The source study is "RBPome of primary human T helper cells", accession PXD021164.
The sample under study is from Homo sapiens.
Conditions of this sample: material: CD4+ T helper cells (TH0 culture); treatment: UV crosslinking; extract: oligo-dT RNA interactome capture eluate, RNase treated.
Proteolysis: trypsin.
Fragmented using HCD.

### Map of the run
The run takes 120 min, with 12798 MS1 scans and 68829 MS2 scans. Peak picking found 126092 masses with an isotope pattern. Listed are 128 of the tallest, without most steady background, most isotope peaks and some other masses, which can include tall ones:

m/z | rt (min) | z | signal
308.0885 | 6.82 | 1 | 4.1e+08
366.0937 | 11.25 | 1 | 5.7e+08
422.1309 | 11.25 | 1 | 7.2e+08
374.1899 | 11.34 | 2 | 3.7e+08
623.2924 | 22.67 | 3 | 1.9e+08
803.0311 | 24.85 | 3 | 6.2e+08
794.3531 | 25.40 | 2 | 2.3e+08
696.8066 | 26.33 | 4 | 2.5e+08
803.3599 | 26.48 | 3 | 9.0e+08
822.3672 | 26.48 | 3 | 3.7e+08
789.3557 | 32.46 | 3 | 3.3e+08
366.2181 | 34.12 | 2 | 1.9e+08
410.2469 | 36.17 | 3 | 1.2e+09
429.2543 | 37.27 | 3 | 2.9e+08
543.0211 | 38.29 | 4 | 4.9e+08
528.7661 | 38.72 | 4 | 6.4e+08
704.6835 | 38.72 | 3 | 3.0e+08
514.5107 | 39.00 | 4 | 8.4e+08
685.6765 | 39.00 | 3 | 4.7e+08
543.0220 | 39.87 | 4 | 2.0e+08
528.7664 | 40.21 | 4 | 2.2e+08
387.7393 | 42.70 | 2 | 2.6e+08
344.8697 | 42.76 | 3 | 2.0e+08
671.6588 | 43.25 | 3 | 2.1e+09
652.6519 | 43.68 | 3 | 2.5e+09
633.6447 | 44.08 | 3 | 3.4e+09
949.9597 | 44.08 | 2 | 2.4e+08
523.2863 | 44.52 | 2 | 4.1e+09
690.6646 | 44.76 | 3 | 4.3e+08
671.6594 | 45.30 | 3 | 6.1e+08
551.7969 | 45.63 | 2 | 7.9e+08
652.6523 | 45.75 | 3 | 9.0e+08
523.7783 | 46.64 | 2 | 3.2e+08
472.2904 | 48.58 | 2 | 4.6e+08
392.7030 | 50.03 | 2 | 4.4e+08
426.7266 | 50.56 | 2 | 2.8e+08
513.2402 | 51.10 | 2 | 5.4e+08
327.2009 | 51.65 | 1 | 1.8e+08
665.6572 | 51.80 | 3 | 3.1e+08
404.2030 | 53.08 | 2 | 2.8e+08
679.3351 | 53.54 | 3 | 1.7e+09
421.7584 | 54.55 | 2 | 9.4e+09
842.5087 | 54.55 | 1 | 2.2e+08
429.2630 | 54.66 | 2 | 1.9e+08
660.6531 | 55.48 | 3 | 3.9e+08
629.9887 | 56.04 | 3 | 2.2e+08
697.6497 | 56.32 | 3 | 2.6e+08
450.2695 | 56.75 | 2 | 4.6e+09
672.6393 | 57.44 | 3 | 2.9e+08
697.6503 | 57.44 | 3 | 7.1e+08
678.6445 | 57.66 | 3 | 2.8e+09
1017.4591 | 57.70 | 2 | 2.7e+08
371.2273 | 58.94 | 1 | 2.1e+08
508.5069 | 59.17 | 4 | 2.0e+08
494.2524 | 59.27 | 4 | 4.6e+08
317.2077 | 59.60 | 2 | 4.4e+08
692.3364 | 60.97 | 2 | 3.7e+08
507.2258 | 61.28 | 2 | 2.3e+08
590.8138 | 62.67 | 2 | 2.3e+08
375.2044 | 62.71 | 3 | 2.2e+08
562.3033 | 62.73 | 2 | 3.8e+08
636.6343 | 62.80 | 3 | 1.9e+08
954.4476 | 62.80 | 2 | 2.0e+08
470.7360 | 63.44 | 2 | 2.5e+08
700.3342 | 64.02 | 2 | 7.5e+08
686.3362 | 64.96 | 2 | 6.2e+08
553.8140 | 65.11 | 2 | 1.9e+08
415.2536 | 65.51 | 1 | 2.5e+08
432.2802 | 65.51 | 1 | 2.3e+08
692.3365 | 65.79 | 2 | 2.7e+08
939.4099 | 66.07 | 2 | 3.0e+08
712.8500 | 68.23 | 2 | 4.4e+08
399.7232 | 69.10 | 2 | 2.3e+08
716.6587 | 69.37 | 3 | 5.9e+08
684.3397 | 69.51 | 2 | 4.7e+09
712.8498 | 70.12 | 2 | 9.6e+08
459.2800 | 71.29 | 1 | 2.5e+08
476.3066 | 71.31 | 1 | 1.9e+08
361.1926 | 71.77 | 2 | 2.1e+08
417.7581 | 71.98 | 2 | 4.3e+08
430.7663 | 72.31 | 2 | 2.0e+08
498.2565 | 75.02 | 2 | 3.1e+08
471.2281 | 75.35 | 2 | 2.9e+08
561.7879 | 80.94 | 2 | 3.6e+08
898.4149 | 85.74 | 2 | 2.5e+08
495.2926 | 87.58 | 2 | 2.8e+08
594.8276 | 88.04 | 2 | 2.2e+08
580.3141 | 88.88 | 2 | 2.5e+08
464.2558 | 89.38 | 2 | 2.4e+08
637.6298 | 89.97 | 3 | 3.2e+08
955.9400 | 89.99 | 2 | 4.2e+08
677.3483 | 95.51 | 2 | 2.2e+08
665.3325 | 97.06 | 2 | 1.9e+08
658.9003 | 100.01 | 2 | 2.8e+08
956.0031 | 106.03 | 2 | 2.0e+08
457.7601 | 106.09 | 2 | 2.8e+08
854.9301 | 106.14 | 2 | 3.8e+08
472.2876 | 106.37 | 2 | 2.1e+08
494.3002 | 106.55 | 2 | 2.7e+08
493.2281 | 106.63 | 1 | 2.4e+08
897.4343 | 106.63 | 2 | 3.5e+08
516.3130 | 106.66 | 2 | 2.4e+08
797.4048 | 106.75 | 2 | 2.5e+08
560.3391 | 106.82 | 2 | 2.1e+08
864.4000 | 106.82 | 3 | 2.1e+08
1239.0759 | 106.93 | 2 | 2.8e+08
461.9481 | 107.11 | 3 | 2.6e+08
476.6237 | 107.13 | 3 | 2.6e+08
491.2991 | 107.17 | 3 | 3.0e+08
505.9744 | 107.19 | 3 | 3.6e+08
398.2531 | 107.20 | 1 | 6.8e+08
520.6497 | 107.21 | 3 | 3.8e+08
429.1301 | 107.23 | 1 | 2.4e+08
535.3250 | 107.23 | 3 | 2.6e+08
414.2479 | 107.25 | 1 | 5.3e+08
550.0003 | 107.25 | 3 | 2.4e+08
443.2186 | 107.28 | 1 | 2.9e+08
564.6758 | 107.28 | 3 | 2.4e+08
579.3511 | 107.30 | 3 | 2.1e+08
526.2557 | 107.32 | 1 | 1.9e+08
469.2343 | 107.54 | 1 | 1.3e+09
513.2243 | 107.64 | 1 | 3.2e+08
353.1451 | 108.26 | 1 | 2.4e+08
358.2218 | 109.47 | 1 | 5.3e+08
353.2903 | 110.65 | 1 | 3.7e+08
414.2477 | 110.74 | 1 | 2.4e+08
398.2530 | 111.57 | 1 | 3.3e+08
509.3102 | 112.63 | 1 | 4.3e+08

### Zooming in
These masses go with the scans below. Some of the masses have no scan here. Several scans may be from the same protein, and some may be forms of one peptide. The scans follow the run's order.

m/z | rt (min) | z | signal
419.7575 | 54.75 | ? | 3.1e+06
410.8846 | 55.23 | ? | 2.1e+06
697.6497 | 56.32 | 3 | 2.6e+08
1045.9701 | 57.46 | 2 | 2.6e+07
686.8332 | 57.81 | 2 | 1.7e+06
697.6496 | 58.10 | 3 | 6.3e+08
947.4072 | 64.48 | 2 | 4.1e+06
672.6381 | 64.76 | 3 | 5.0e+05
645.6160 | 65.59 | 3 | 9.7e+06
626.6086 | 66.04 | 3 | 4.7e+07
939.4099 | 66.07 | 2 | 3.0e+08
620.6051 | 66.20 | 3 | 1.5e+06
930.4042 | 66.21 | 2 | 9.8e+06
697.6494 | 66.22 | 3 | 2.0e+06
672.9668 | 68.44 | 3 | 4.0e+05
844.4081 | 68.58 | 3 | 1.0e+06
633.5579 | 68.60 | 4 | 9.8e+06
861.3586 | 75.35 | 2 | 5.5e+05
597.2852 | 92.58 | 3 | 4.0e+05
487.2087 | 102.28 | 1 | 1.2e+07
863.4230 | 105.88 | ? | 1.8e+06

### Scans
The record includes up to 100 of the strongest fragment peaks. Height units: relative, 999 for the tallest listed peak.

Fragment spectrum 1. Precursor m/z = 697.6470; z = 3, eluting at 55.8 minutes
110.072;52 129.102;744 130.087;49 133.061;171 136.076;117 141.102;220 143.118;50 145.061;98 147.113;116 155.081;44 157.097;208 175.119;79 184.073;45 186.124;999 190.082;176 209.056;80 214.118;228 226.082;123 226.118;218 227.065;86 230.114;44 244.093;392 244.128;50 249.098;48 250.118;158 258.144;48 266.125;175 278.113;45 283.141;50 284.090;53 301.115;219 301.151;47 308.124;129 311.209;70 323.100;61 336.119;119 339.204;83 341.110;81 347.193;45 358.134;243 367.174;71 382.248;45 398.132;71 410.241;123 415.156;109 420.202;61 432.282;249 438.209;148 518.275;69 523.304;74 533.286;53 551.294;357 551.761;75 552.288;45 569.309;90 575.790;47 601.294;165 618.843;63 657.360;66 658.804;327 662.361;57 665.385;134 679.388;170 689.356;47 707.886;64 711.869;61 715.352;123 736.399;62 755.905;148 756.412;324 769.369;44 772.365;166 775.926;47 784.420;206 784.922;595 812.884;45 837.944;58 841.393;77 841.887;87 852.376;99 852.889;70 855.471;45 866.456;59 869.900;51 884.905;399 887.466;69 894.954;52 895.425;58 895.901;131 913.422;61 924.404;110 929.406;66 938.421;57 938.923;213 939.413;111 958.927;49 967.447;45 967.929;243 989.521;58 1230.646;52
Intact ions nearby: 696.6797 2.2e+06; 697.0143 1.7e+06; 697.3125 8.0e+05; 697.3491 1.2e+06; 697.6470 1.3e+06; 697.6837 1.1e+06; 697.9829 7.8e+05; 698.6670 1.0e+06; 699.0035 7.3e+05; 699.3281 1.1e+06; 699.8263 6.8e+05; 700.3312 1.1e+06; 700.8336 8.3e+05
Candidates, best first:
* GVSGSC[Carbamidomethyl]NIDVVC[Carbamidomethyl]PE[Carbamidomethyl]GDGRR (long shot)
* GVSGSC[Carbamidomethyl]NIDVVC[Carbamidomethyl]PEGD[Carbamidomethyl]GRR (long shot)
The peaks do not settle the modification site.
Peak annotations (top candidate): 175.119 (y1), 551.761 (y9++), 601.294 (y10++), 658.804 (y11++), 715.352 (y12++), 772.365 (y13++), 852.376 (y14++), 895.901 (y15++), 924.404 (y16++), 967.929 (y17++), 157.097 (b2), 244.128 (b3), 301.151 (b4), 958.927 (b18++), 226.118 (b3-H2O), 283.141 (b4-H2O), 129.102 (a2)

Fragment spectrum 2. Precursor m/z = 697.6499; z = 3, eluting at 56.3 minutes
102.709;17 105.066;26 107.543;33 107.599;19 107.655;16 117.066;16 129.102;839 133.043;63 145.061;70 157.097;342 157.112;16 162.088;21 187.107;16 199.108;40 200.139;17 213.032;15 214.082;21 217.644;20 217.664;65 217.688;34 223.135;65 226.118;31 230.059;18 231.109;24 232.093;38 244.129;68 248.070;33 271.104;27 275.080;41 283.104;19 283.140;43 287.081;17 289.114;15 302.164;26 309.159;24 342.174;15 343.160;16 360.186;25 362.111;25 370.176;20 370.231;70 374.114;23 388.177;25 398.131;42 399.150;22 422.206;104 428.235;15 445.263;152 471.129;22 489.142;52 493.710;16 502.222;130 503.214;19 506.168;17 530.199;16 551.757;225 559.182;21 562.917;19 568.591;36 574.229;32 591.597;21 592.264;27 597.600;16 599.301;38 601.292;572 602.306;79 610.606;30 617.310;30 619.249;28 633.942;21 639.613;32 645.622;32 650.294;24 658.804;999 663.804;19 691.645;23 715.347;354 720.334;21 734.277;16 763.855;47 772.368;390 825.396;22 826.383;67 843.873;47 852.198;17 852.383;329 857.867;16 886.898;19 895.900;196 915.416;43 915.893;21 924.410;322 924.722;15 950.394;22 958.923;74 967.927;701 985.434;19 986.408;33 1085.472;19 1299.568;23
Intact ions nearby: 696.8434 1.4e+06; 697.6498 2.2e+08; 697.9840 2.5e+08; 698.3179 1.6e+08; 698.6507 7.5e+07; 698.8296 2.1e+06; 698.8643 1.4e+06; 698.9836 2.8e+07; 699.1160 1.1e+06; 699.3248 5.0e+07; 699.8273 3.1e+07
Candidates, best first: no peptide assigned

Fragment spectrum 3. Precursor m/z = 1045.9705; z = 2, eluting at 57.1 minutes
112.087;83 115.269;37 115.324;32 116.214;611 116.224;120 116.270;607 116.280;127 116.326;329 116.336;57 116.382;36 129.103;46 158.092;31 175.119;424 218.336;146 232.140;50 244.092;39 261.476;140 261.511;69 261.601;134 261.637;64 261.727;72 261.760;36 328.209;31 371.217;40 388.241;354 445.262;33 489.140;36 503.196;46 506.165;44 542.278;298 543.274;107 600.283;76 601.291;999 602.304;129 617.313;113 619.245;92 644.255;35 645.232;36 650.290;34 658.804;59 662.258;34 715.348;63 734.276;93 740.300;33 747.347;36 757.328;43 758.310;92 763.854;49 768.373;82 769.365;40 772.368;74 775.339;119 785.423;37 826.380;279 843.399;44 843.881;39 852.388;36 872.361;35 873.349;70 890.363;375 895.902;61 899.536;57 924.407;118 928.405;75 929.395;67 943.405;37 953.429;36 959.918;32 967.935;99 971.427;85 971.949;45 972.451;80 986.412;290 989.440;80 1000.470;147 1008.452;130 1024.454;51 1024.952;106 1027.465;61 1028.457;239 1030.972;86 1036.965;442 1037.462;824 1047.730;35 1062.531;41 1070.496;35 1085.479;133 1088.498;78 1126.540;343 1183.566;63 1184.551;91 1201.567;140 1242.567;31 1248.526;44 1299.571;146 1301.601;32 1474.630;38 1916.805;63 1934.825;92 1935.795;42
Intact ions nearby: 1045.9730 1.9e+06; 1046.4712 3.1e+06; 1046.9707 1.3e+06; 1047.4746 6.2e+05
Candidates, best first:
* GVSGSC[Carbamidomethyl]NIDVVC[Carbamidomethyl]PEGD[Carbamidomethyl]GRR (likely)
Peak annotations: 175.119 (y1), 388.241 (y3), 617.313 (y5), 843.399 (y7), 1201.567 (y10), 601.291 (y10++), 658.804 (y11++), 715.348 (y12++), 772.368 (y13++), 852.388 (y14++), 895.902 (y15++), 924.407 (y16++), 1934.825 (y17), 967.935 (y17++), 662.258 (b7), 775.339 (b8), 890.363 (b9), 989.440 (b10), 1088.498 (b11), 1248.526 (b12), 1474.630 (b14), 1916.805 (b18), 158.092 (y1-NH3), 371.217 (y3-NH3), 542.278 (y4-H2O), 543.274 (y4-NH3), 600.283 (y5-NH3), 826.380 (y7-NH3), 986.412 (y8-NH3), 1085.479 (y9-NH3), 1183.566 (y10-H2O), 1184.551 (y10-NH3), 1299.571 (y11-NH3), 650.290 (y11-NH3++), 763.854 (y13-NH3++), 843.881 (y14-NH3++), 1008.452 (y18-H2O++), 644.255 (b7-H2O), 645.232 (b7-NH3), 757.328 (b8-H2O), 758.310 (b8-NH3), 872.361 (b9-H2O), 873.349 (b9-NH3), 971.427 (b10-H2O), 1070.496 (b11-H2O), 129.103 (a2), 747.347 (a8), 1036.965 (prec-H2O++), 1037.462 (prec-NH3++), 112.087 (imm(R-NH3))

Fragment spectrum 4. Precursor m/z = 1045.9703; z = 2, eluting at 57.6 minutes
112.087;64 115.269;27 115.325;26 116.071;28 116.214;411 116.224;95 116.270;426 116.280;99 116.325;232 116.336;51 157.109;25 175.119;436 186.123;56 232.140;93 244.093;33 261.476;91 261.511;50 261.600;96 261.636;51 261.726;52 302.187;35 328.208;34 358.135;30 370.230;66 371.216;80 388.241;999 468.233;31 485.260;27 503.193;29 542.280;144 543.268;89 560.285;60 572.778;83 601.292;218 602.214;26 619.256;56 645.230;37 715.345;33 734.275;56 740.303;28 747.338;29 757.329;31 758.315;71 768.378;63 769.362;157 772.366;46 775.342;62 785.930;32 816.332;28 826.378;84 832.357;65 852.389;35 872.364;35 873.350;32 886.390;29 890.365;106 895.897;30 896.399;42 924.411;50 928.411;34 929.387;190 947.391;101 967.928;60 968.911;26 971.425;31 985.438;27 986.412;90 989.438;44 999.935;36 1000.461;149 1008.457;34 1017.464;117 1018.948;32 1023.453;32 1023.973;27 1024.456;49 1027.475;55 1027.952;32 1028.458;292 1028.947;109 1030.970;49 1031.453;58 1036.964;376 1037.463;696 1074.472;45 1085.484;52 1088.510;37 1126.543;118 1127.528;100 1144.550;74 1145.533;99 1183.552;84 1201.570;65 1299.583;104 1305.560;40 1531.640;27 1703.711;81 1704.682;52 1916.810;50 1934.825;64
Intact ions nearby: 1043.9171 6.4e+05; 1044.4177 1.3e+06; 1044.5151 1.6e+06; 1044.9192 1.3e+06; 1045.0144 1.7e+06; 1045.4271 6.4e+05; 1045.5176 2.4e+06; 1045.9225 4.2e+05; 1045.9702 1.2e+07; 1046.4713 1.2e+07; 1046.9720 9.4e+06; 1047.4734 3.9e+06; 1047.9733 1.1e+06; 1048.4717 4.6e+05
Candidates, best first: no peptide assigned

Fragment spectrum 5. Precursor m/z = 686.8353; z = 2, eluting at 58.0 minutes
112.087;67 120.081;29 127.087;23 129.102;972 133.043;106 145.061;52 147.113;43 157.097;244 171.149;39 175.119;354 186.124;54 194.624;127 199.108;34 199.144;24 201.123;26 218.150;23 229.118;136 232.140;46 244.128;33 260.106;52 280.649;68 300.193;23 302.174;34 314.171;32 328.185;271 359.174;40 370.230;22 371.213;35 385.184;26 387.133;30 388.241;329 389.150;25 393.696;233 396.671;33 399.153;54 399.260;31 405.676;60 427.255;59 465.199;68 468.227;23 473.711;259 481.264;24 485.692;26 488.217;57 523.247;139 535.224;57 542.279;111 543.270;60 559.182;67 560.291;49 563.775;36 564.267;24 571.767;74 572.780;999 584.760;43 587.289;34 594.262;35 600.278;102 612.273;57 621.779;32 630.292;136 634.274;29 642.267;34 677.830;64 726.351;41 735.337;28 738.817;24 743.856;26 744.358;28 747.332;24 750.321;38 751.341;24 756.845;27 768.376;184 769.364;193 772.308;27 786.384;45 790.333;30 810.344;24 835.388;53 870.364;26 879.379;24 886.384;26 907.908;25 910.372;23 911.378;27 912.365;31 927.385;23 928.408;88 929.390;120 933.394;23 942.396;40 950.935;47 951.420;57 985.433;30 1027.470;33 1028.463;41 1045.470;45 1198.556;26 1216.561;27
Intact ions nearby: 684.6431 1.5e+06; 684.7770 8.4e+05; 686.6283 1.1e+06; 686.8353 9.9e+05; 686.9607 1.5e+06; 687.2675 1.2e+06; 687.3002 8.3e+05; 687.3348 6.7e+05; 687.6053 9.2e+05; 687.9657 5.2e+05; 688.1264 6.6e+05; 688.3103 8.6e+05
Candidates, best first:
* IDVVC[Carbamidomethyl]PEGDGRR (near certain)
Peak annotations: 175.119 (y1), 388.241 (y3), 560.291 (y5), 786.384 (y7), 393.696 (y7++), 473.711 (y8++), 523.247 (y9++), 572.780 (y10++), 630.292 (y11++), 229.118 (b2), 328.185 (b3), 427.255 (b4), 587.289 (b5), 985.433 (b9), 1198.556 (b11), 370.230 (y3-H2O), 371.213 (y3-NH3), 542.279 (y5-H2O), 768.376 (y7-H2O), 769.364 (y7-NH3), 385.184 (y7-NH3++), 928.408 (y8-H2O), 929.390 (y8-NH3), 465.199 (y8-NH3++), 1027.470 (y9-H2O), 1028.463 (y9-NH3), 563.775 (y10-H2O++), 564.267 (y10-NH3++), 621.779 (y11-NH3++), 201.123 (a2), 300.193 (a3), 399.260 (a4), 677.830 (prec-H2O++), 171.149 (int. VV-CO), 199.144 (int. VV), 260.106 (int. VC[Carbamidomethyl]), 314.171 (int. DVV), 359.174 (int. VVC[Carbamidomethyl]), 387.133 (int. C[Carbamidomethyl]PE), 399.153 (int. PEGD), 612.273 (int. PEGDGR), 112.087 (imm(R-NH3)), 133.043 (imm(C(cam)))

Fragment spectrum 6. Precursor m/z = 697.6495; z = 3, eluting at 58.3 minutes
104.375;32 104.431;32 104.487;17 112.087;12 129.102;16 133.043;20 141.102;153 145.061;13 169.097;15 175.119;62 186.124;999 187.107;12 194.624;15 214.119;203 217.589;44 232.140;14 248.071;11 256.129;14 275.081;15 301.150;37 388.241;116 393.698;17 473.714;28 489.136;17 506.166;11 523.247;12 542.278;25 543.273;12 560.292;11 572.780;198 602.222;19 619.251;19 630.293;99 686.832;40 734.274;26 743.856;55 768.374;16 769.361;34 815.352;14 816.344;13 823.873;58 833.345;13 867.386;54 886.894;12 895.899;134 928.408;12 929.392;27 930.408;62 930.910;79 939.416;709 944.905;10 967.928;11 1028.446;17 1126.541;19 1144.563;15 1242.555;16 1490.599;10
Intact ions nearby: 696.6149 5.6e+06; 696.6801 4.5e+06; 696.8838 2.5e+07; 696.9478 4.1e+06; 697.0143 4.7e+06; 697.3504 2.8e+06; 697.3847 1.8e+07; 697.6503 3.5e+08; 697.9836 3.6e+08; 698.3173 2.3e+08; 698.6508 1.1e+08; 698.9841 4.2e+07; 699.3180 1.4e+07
Relative to scan 5, this peptide measures about 718.27 Da heavier. The peaks in common include that scan's y1, y3, y5, y7++, y8++, y9++, y10++ and y11++.
Candidates, best first:
* [Carbamidomethyl]-GVSGSC[Carbamidomethyl]NIDVVC[Carbamidomethyl]PEGDGRR (likely)
Peak annotations: 175.119 (y1), 388.241 (y3), 194.624 (y3++), 560.292 (y5), 393.698 (y7++), 473.714 (y8++), 523.247 (y9++), 1144.563 (y10), 572.780 (y10++), 630.293 (y11++), 686.832 (y12++), 743.856 (y13++), 823.873 (y14++), 867.386 (y15++), 895.899 (y16++), 939.416 (y17++), 214.119 (b2), 301.150 (b3), 542.278 (y5-H2O), 768.374 (y7-H2O), 769.361 (y7-NH3), 928.408 (y8-H2O), 1126.541 (y10-H2O), 1242.555 (y11-NH3), 815.352 (y14-NH3++), 886.894 (y16-H2O++), 930.408 (y17-H2O++), 930.910 (y17-NH3++), 1028.446 (b10-H2O), 186.124 (a2), 145.061 (int. SG), 169.097 (int. VS-H2O), 187.107 (int. VS), 248.071 (int. SC[Carbamidomethyl]), 275.081 (int. C[Carbamidomethyl]N), 112.087 (imm(R-NH3)), 133.043 (imm(C(cam)))

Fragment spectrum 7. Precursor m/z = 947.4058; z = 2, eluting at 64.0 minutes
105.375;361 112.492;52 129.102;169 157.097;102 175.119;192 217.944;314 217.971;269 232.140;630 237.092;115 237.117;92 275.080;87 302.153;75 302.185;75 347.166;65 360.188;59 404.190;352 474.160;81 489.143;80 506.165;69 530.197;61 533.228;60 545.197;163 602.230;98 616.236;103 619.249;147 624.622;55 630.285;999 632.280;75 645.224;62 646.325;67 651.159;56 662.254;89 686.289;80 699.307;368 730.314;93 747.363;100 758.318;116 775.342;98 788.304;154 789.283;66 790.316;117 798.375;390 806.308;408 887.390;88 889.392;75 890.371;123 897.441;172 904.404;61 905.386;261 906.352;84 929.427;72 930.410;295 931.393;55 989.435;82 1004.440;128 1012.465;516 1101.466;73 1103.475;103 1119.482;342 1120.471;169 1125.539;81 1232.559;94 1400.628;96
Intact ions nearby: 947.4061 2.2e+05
Candidates, best first:
* GVSGSC[Carbamidomethyl]NIDVVC[Carbamidomethyl]P[Oxidation]EGDGR (likely)
Peak annotations: 175.119 (y1), 232.140 (y2), 347.166 (y3), 404.190 (y4), 533.228 (y5), 806.308 (y7), 905.386 (y8), 1004.440 (y9), 1119.482 (y10), 1232.559 (y11), 157.097 (b2), 662.254 (b7), 775.342 (b8), 890.371 (b9), 989.435 (b10), 788.304 (y7-H2O), 789.283 (y7-NH3), 1101.466 (y10-H2O), 530.197 (b6-H2O), 645.224 (b7-NH3), 758.318 (b8-NH3), 129.102 (a2)

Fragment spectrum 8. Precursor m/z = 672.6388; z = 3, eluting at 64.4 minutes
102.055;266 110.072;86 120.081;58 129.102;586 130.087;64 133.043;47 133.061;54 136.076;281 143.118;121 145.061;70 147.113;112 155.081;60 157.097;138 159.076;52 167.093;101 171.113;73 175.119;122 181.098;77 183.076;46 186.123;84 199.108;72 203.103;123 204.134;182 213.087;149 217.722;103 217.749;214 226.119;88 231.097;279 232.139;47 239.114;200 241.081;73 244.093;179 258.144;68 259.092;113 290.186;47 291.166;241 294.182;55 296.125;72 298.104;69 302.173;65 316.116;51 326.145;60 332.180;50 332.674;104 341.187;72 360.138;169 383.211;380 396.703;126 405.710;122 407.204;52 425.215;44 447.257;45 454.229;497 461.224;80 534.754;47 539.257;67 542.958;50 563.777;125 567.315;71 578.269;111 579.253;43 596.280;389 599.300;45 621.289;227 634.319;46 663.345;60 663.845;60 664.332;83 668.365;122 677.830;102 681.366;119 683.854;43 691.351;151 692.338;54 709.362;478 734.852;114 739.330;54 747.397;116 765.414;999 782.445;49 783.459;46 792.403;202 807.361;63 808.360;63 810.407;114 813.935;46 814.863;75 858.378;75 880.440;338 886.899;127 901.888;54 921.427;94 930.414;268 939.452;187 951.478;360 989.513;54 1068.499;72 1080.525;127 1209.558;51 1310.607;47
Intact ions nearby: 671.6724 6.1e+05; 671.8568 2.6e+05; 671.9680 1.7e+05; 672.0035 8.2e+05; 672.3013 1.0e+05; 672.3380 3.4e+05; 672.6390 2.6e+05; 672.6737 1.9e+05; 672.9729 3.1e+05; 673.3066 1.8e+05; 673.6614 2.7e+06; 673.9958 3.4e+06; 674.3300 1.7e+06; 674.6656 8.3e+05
Candidates, best first:
* GVSGSC[Carbamidomethyl]NIDVVC[Carbamidomethyl]PEGD[Dehydrated]GRR (toss-up)
* GVSGSC[Carbamidomethyl]NIDVVC[Carbamidomethyl]PE[Dehydrated]GDGRR (long shot)
The peaks do not settle the modification site.
Peak annotations (top candidate): 175.119 (y1), 563.777 (y10++), 621.289 (y11++), 677.830 (y12++), 734.852 (y13++), 814.863 (y14++), 858.378 (y15++), 886.899 (y16++), 930.414 (y17++), 157.097 (b2), 226.119 (b3-H2O), 129.102 (a2), 102.055 (imm(E)), 133.043 (imm(C(cam)))

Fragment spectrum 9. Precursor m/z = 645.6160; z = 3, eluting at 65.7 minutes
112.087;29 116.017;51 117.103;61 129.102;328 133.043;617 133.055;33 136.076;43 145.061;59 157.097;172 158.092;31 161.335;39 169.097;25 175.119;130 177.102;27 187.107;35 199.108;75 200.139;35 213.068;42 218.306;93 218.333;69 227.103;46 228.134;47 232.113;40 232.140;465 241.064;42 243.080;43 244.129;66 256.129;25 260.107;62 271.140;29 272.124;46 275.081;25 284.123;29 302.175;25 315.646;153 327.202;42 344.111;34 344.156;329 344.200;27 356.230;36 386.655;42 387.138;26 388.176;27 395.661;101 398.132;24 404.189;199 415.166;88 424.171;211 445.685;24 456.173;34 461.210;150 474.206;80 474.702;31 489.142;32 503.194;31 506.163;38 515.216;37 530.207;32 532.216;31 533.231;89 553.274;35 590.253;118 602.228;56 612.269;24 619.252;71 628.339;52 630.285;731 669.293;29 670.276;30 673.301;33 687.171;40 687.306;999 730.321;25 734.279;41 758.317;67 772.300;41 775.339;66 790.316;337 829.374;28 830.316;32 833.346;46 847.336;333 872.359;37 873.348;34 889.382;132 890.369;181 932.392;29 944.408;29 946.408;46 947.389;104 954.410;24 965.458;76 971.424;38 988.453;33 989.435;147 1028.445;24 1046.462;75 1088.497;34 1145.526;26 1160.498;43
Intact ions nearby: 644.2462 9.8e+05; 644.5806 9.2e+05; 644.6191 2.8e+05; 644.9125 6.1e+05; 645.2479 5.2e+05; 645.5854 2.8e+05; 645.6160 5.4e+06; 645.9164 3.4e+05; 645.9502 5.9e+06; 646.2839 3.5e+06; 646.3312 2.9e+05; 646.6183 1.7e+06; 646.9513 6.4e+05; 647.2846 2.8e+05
Candidates, best first:
* GVSGSC[Carbamidomethyl]NIDVVC[Carbamidomethyl]PEGD[Carbamidomethyl]GR (likely)
* GVSGSC[Carbamidomethyl]NIDVVC[Carbamidomethyl]PE[Carbamidomethyl]GDGR (long shot)
The peaks do not settle the modification site.
Peak annotations (top candidate): 175.119 (y1), 232.140 (y2), 404.189 (y3), 461.210 (y4), 590.253 (y5), 687.306 (y6), 344.156 (y6++), 847.336 (y7), 424.171 (y7++), 946.408 (y8), 1160.498 (y10), 157.097 (b2), 244.129 (b3), 775.339 (b8), 890.369 (b9), 989.435 (b10), 1088.497 (b11), 158.092 (y1-NH3), 669.293 (y6-H2O), 670.276 (y6-NH3), 830.316 (y7-NH3), 415.166 (y7-H2O++), 1028.445 (y9-NH3), 530.207 (b6-H2O), 758.317 (b8-NH3), 872.359 (b9-H2O), 873.348 (b9-NH3), 971.424 (b10-H2O), 129.102 (a2), 145.061 (int. SG), 169.097 (int. VS-H2O), 187.107 (int. VS), 199.108 (int. PE-CO), 200.139 (int. NI-CO), 227.103 (int. PE), 228.134 (int. NI), 232.113 (int. VC[Carbamidomethyl]-CO), 260.107 (int. VC[Carbamidomethyl]), 275.081 (int. C[Carbamidomethyl]N), 284.123 (int. PEG), 456.173 (int. PEGD[Carbamidomethyl]), 503.194 (int. C[Carbamidomethyl]NID), 112.087 (imm(R-NH3)), 133.043 (imm(C(cam)))

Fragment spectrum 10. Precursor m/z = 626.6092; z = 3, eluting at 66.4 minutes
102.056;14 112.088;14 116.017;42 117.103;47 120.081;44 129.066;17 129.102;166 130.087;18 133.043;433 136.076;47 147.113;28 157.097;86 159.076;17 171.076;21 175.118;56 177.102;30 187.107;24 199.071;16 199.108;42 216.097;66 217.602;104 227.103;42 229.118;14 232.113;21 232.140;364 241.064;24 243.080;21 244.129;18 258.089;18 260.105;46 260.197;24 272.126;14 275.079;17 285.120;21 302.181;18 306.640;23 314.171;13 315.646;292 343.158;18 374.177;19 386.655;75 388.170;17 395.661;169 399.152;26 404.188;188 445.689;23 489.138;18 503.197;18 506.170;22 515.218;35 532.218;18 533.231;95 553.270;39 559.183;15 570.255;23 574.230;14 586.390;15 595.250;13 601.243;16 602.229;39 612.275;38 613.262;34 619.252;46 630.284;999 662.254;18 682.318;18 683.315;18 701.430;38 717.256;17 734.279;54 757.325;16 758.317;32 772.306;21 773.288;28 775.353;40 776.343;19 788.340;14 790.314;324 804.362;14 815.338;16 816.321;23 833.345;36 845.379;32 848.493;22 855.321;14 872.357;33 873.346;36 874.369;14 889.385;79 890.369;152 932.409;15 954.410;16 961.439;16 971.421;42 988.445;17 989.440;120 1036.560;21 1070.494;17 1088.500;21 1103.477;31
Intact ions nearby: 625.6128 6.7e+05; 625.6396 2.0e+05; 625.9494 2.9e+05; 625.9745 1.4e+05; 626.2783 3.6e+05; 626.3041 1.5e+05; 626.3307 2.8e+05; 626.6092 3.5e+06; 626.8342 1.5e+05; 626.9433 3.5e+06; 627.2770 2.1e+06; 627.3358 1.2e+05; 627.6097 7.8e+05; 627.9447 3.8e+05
Candidates, best first:
* GVSGSC[Carbamidomethyl]NIDVVC[Carbamidomethyl]PEGDGR (near certain)
Peak annotations: 175.118 (y1), 232.140 (y2), 404.188 (y4), 533.231 (y5), 630.284 (y6), 315.646 (y6++), 790.314 (y7), 395.661 (y7++), 889.385 (y8), 988.445 (y9), 1103.477 (y10), 157.097 (b2), 244.129 (b3), 662.254 (b7), 890.369 (b9), 989.440 (b10), 1088.500 (b11), 515.218 (y5-H2O), 612.275 (y6-H2O), 613.262 (y6-NH3), 306.640 (y6-H2O++), 772.306 (y7-H2O), 773.288 (y7-NH3), 386.655 (y7-H2O++), 757.325 (b8-H2O), 758.317 (b8-NH3), 872.357 (b9-H2O), 873.346 (b9-NH3), 971.421 (b10-H2O), 1070.494 (b11-H2O), 129.102 (a2), 961.439 (a10), 187.107 (int. VS), 199.108 (int. PE-CO), 227.103 (int. PE), 229.118 (int. ID), 232.113 (int. VC[Carbamidomethyl]-CO), 258.089 (int. C[Carbamidomethyl]P), 260.105 (int. VC[Carbamidomethyl]), 275.079 (int. C[Carbamidomethyl]N), 314.171 (int. DVV), 343.158 (int. NID), 399.152 (int. PEGD), 102.056 (imm(E)), 112.088 (imm(R-NH3)), 133.043 (imm(C(cam)))

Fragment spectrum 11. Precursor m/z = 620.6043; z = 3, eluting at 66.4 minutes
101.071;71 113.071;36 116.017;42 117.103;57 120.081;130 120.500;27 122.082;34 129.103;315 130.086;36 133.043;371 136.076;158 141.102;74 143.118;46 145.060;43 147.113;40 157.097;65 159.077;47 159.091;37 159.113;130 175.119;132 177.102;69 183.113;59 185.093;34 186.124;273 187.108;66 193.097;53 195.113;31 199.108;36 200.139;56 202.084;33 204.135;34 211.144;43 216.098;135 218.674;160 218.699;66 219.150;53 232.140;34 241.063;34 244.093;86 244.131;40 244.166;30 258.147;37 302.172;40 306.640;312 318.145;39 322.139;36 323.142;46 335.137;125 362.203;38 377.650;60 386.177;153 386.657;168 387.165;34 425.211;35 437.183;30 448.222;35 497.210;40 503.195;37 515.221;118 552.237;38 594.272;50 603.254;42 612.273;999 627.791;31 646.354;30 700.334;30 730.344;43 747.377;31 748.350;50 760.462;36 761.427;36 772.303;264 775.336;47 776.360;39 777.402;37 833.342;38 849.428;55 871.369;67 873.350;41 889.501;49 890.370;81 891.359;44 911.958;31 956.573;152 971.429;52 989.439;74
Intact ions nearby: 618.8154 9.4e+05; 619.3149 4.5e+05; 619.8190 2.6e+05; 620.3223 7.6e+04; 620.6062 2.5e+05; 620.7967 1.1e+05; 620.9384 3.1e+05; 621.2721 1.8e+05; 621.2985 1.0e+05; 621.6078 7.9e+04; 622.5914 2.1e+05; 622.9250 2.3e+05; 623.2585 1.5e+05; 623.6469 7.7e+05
Relative to scan 10, this peptide measures about 18.01 Da lighter. The peaks in common include that scan's b2, b3, b9, b10, y1 and y2. Moved by the same mass, divided by the ion's charge: that scan's y4 to 386.177, y5 to 515.221, y6 to 612.273, y6++ to 306.640, y7 to 772.303.
Candidates, best first:
* GVSGSC[Carbamidomethyl]NIDVVC[Carbamidomethyl]PEGD[Dehydrated]GR (very likely)
Peak annotations: 175.119 (y1), 232.140 (y2), 386.177 (y4), 515.221 (y5), 612.273 (y6), 306.640 (y6++), 772.303 (y7), 386.657 (y7++), 871.369 (y8), 157.097 (b2), 244.131 (b3), 775.336 (b8), 890.370 (b9), 989.439 (b10), 497.210 (y5-H2O), 377.650 (y7-H2O++), 971.429 (b10-H2O), 129.103 (a2), 145.060 (int. SG), 159.113 (int. VS-CO), 187.108 (int. VS), 503.195 (int. C[Carbamidomethyl]NID), 133.043 (imm(C(cam)))

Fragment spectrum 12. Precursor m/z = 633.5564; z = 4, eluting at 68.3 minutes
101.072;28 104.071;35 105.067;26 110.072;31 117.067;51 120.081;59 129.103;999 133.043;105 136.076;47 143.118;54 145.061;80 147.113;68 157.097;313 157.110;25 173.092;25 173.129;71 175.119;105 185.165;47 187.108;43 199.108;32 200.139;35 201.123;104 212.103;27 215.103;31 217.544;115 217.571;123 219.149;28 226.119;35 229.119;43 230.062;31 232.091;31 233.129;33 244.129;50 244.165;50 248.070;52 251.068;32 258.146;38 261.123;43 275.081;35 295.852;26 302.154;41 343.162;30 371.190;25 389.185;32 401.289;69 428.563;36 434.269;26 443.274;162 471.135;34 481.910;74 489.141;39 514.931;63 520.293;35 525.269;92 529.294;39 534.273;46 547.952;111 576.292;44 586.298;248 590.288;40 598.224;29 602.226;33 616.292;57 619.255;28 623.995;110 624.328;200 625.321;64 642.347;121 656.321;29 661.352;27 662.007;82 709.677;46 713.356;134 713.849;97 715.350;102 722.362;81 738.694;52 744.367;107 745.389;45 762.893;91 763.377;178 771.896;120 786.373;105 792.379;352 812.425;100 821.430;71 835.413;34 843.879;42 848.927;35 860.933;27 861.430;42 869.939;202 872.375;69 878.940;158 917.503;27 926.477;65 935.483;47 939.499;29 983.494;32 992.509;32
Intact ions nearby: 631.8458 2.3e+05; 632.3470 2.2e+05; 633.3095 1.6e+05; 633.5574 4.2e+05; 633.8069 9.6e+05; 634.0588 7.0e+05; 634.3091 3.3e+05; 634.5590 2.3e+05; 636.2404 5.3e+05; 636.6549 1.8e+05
Against scan 10, the neutral mass is about 653.39 Da heavier. The peaks in common include that scan's b2, b3 and y1. Moved by the same mass, divided by the ion's charge: that scan's y6++ to 642.347 (y11++ here), y7++ to 722.362 (y12++ here).
Candidates, best first:
* GVSGSC[Carbamidomethyl]NIDVVC[Carbamidomethyl]PEGDGRRDIIR (near certain)
Peak annotations: 175.119 (y1), 401.289 (y3), 443.274 (y7++), 295.852 (y7+++), 529.294 (y9++), 642.347 (y11++), 428.563 (y11+++), 722.362 (y12++), 481.910 (y12+++), 771.896 (y13++), 514.931 (y13+++), 821.430 (y14++), 547.952 (y14+++), 878.940 (y15++), 586.298 (y15+++), 935.483 (y16++), 623.995 (y16+++), 992.509 (y17++), 662.007 (y17+++), 715.350 (y18+++), 744.367 (y19+++), 763.377 (y20+++), 792.379 (y21+++), 157.097 (b2), 244.129 (b3), 786.373 (b22+++), 157.110 (y1-H2O), 434.269 (y7-H2O++), 520.293 (y9-H2O++), 713.356 (y12-H2O++), 713.849 (y12-NH3++), 762.893 (y13-H2O++), 812.425 (y14-H2O++), 869.939 (y15-H2O++), 926.477 (y16-H2O++), 983.494 (y17-H2O++), 226.119 (b3-H2O), 129.103 (a2), 117.067 (int. SG-CO), 145.061 (int. SG), 187.108 (int. VS), 201.123 (int. ID-CO), 215.103 (int. DV), 229.119 (int. ID), 230.062 (int. SC[Carbamidomethyl]-H2O), 232.091 (int. SGS), 248.070 (int. SC[Carbamidomethyl]), 275.081 (int. C[Carbamidomethyl]N), 343.162 (int. NID), 133.043 (imm(C(cam))), 624.328 (y16+++ isotope)

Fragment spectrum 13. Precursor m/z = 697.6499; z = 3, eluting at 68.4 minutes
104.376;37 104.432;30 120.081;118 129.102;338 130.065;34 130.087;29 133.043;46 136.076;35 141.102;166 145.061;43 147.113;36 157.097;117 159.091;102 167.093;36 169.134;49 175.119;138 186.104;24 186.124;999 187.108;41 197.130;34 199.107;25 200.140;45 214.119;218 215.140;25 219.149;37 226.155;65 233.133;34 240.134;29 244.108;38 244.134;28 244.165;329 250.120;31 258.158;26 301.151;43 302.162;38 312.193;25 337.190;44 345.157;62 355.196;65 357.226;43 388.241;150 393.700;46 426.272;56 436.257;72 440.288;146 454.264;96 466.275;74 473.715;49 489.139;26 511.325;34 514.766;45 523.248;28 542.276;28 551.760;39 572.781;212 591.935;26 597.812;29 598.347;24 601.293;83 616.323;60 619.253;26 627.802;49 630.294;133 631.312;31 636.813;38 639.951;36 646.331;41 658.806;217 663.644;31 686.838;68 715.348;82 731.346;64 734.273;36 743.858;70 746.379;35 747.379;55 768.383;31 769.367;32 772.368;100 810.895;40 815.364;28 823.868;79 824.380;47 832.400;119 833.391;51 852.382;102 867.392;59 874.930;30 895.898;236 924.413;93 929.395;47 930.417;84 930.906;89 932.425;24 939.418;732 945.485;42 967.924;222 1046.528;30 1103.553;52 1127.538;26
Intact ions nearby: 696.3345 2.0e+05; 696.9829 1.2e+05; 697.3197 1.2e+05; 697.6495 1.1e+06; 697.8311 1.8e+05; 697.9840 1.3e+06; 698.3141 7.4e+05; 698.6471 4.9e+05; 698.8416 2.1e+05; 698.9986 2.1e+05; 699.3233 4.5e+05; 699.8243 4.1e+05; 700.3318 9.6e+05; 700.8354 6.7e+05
Compared with scan 5, the neutral mass is about 718.27 Da heavier. Recurring here: scan 5's y1, y3, y7++, y8++, y9++, y10++ and y11++.
Candidates, best first:
* [Carbamidomethyl]-GVSGSC[Carbamidomethyl]NIDVVC[Carbamidomethyl]PEGDGRR (likely)
Peak annotations: 175.119 (y1), 388.241 (y3), 393.700 (y7++), 473.715 (y8++), 523.248 (y9++), 572.781 (y10++), 630.294 (y11++), 686.838 (y12++), 743.858 (y13++), 823.868 (y14++), 867.392 (y15++), 895.898 (y16++), 939.418 (y17++), 214.119 (b2), 301.151 (b3), 542.276 (y5-H2O), 768.383 (y7-H2O), 769.367 (y7-NH3), 1127.538 (y10-NH3), 815.364 (y14-NH3++), 930.417 (y17-H2O++), 930.906 (y17-NH3++), 186.124 (a2), 145.061 (int. SG), 187.108 (int. VS), 133.043 (imm(C(cam)))

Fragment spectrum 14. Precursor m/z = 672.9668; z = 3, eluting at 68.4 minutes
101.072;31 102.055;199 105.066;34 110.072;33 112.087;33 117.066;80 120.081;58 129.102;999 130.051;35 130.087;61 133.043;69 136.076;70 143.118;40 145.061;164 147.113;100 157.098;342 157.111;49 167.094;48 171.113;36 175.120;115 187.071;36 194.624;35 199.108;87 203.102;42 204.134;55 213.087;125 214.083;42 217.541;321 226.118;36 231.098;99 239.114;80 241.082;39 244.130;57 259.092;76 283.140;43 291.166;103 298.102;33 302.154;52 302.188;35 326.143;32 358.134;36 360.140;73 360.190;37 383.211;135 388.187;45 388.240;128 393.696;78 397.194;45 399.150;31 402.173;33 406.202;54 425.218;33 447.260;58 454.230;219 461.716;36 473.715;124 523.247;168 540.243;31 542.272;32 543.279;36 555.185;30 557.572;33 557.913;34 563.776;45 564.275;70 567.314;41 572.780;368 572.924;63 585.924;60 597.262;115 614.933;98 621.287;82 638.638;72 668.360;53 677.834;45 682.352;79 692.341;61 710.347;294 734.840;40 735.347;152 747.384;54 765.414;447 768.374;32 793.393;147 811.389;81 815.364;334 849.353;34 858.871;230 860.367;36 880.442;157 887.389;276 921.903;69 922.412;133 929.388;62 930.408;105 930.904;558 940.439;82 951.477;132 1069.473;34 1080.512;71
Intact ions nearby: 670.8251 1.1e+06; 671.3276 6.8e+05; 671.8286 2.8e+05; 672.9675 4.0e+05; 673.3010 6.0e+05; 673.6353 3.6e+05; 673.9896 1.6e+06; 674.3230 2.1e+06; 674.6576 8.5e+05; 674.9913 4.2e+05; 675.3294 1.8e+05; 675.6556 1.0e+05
Against scan 10, this peptide measures about 139.07 Da heavier. Shared peaks include scan 10's b2, b3 and y1.
Candidates, best first:
* GVSGSC[Carbamidomethyl]N[Ammonia-loss]IDVVC[Carbamidomethyl]PEGDGRR (likely)
Peak annotations: 175.120 (y1), 388.240 (y3), 194.624 (y3++), 393.696 (y7++), 473.715 (y8++), 523.247 (y9++), 572.780 (y10++), 735.347 (y13++), 815.364 (y14++), 858.871 (y15++), 887.389 (y16++), 930.904 (y17++), 157.098 (b2), 244.130 (b3), 388.187 (b5), 921.903 (b18++), 157.111 (y1-H2O), 542.272 (y5-H2O), 768.374 (y7-H2O), 929.388 (y8-NH3), 563.776 (y10-H2O++), 564.275 (y10-NH3++), 621.287 (y11-H2O++), 677.834 (y12-H2O++), 226.118 (b3-H2O), 283.140 (b4-H2O), 129.102 (a2), 360.190 (a5), 117.066 (int. SG-CO), 145.061 (int. SG), 187.071 (int. EG), 399.150 (int. PEGD), 102.055 (imm(E)), 112.087 (imm(R-NH3)), 133.043 (imm(C(cam))), 922.412 (b18++ isotope)

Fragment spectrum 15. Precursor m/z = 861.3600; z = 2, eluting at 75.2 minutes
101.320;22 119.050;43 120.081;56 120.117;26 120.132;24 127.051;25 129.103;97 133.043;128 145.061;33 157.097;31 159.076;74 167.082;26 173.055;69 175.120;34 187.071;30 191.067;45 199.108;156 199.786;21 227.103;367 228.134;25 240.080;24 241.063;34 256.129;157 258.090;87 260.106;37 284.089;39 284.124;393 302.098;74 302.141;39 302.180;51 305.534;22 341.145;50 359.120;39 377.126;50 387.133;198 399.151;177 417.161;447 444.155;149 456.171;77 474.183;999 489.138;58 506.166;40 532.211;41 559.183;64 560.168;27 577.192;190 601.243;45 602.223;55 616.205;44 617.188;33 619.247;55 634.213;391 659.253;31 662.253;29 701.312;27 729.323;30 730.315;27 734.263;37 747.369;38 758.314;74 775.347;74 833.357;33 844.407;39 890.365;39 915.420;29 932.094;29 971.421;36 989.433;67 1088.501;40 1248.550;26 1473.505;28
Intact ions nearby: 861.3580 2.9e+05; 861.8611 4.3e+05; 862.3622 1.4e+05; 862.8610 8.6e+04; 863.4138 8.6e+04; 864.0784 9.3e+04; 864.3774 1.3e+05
Compared with scan 10, this peptide measures about 156.10 Da lighter. The peaks in common include scan 10's b2, b7, b9, b10 and b11. Shifted by that mass: scan 10's y5 to 377.126 (y4 here), y6 to 474.183 (y5 here), y7 to 634.213 (y6 here).
Candidates, best first:
* GVSGSC[Carbamidomethyl]NIDVVC[Carbamidomethyl]PEGDG (near certain)
Peak annotations: 191.067 (y2), 377.126 (y4), 474.183 (y5), 634.213 (y6), 157.097 (b2), 662.253 (b7), 775.347 (b8), 890.365 (b9), 989.433 (b10), 1088.501 (b11), 173.055 (y2-H2O), 359.120 (y4-H2O), 456.171 (y5-H2O), 616.205 (y6-H2O), 758.314 (b8-NH3), 971.421 (b10-H2O), 129.103 (a2), 284.089 (int. EGD-H2O), 284.124 (int. PEG), 302.098 (int. EGD), 387.133 (int. C[Carbamidomethyl]PE), 399.151 (int. PEGD), 444.155 (int. C[Carbamidomethyl]PEG), 133.043 (imm(C(cam)))

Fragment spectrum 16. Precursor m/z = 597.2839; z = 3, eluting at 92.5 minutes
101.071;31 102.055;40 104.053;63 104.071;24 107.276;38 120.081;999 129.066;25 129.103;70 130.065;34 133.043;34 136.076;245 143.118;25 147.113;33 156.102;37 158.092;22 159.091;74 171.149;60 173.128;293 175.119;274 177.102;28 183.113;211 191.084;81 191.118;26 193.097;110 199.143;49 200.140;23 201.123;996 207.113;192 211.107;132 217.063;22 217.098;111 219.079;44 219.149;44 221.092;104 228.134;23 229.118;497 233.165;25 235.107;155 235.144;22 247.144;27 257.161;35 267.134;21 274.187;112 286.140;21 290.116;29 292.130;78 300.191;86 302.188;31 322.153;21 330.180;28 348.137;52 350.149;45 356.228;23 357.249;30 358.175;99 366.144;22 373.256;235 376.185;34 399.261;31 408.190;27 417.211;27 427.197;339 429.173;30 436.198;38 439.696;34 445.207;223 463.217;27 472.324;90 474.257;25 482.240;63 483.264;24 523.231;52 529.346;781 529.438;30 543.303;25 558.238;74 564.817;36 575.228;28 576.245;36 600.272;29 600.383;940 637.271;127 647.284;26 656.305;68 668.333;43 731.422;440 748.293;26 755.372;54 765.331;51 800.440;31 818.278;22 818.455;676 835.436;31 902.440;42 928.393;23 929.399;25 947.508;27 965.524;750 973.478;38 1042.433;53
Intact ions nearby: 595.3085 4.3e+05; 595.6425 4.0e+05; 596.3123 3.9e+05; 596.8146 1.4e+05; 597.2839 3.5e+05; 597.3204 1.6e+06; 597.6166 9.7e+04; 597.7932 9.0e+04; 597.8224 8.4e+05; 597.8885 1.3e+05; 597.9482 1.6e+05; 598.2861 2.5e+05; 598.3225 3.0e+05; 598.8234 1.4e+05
Candidates, best first:
* SIVVYWNYQNSTC[Carbamidomethyl]R (near certain)
Peak annotations: 175.119 (y1), 436.198 (y3), 523.231 (y4), 637.271 (y5), 765.331 (y6), 928.393 (y7), 1042.433 (y8), 201.123 (b2), 300.191 (b3), 399.261 (b4), 158.092 (y1-NH3), 183.113 (b2-H2O), 173.128 (a2), 101.071 (imm(Q)), 133.043 (imm(C(cam))), 136.076 (imm(Y)), 159.091 (imm(W)), 929.399 (y7 isotope)

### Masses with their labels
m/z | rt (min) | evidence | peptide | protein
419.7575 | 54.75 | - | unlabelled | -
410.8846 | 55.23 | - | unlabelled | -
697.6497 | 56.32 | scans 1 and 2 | GVSGSC[Carbamidomethyl]NIDVVC[Carbamidomethyl]PE[Carbamidomethyl]GDGRR (only a guess) | Protease 1 (P15636) of Achromobacter lyticus, a contaminant, if the peptide is right
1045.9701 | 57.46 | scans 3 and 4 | GVSGSC[Carbamidomethyl]NIDVVC[Carbamidomethyl]PEGD[Carbamidomethyl]GRR (uncertain) | Protease 1 (P15636) of Achromobacter lyticus, a contaminant, if the peptide is right
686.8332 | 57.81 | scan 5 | IDVVC[Carbamidomethyl]PEGDGRR | Protease 1 (P15636) of Achromobacter lyticus, a contaminant
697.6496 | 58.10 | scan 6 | [Carbamidomethyl]-GVSGSC[Carbamidomethyl]NIDVVC[Carbamidomethyl]PEGDGRR (uncertain) | Protease 1 (P15636) of Achromobacter lyticus, a contaminant, if the peptide is right
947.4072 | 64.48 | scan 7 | GVSGSC[Carbamidomethyl]NIDVVC[Carbamidomethyl]P[Oxidation]EGDGR (uncertain) | Protease 1 (P15636) of Achromobacter lyticus, a contaminant, if the peptide is right
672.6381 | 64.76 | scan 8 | GVSGSC[Carbamidomethyl]NIDVVC[Carbamidomethyl]PEGD[Dehydrated]GRR (only a guess) | Protease 1 (P15636) of Achromobacter lyticus, a contaminant, if the peptide is right
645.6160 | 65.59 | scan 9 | GVSGSC[Carbamidomethyl]NIDVVC[Carbamidomethyl]PEGD[Carbamidomethyl]GR (uncertain) | Protease 1 (P15636) of Achromobacter lyticus, a contaminant, if the peptide is right
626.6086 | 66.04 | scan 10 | GVSGSC[Carbamidomethyl]NIDVVC[Carbamidomethyl]PEGDGR | Protease 1 (P15636) of Achromobacter lyticus, a contaminant
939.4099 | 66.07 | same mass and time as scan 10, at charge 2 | GVSGSC[Carbamidomethyl]NIDVVC[Carbamidomethyl]PEGDGR | Protease 1 (P15636) of Achromobacter lyticus, a contaminant
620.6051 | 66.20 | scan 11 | GVSGSC[Carbamidomethyl]NIDVVC[Carbamidomethyl]PEGD[Dehydrated]GR | Protease 1 (P15636) of Achromobacter lyticus, a contaminant
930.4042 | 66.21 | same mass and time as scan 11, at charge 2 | GVSGSC[Carbamidomethyl]NIDVVC[Carbamidomethyl]PEGD[Dehydrated]GR | Protease 1 (P15636) of Achromobacter lyticus, a contaminant
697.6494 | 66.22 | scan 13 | [Carbamidomethyl]-GVSGSC[Carbamidomethyl]NIDVVC[Carbamidomethyl]PEGDGRR (uncertain) | Protease 1 (P15636) of Achromobacter lyticus, a contaminant, if the peptide is right
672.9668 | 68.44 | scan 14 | GVSGSC[Carbamidomethyl]N[Ammonia-loss]IDVVC[Carbamidomethyl]PEGDGRR (uncertain) | Protease 1 (P15636) of Achromobacter lyticus, a contaminant, if the peptide is right
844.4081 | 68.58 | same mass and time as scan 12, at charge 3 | GVSGSC[Carbamidomethyl]NIDVVC[Carbamidomethyl]PEGDGRRDIIR | Protease 1 (P15636) of Achromobacter lyticus, a contaminant
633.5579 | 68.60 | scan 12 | GVSGSC[Carbamidomethyl]NIDVVC[Carbamidomethyl]PEGDGRRDIIR | Protease 1 (P15636) of Achromobacter lyticus, a contaminant
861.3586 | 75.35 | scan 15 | GVSGSC[Carbamidomethyl]NIDVVC[Carbamidomethyl]PEGDG | Protease 1 (P15636) of Achromobacter lyticus, a contaminant
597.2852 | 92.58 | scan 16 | SIVVYWNYQNSTC[Carbamidomethyl]R | Protease 1 (P15636) of Achromobacter lyticus, a contaminant
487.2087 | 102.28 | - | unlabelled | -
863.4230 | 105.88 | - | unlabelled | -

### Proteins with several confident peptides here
- Scans 5, 10, 11, 12, 15 and 16: 5 peptides of Protease 1 (P15636, Achromobacter lyticus), a common contaminant. These scans cover residues 206-228 and 273-286 of its 653 residues. Scans 1, 3, 6, 7, 8, 9, 13 and 14 may belong here too.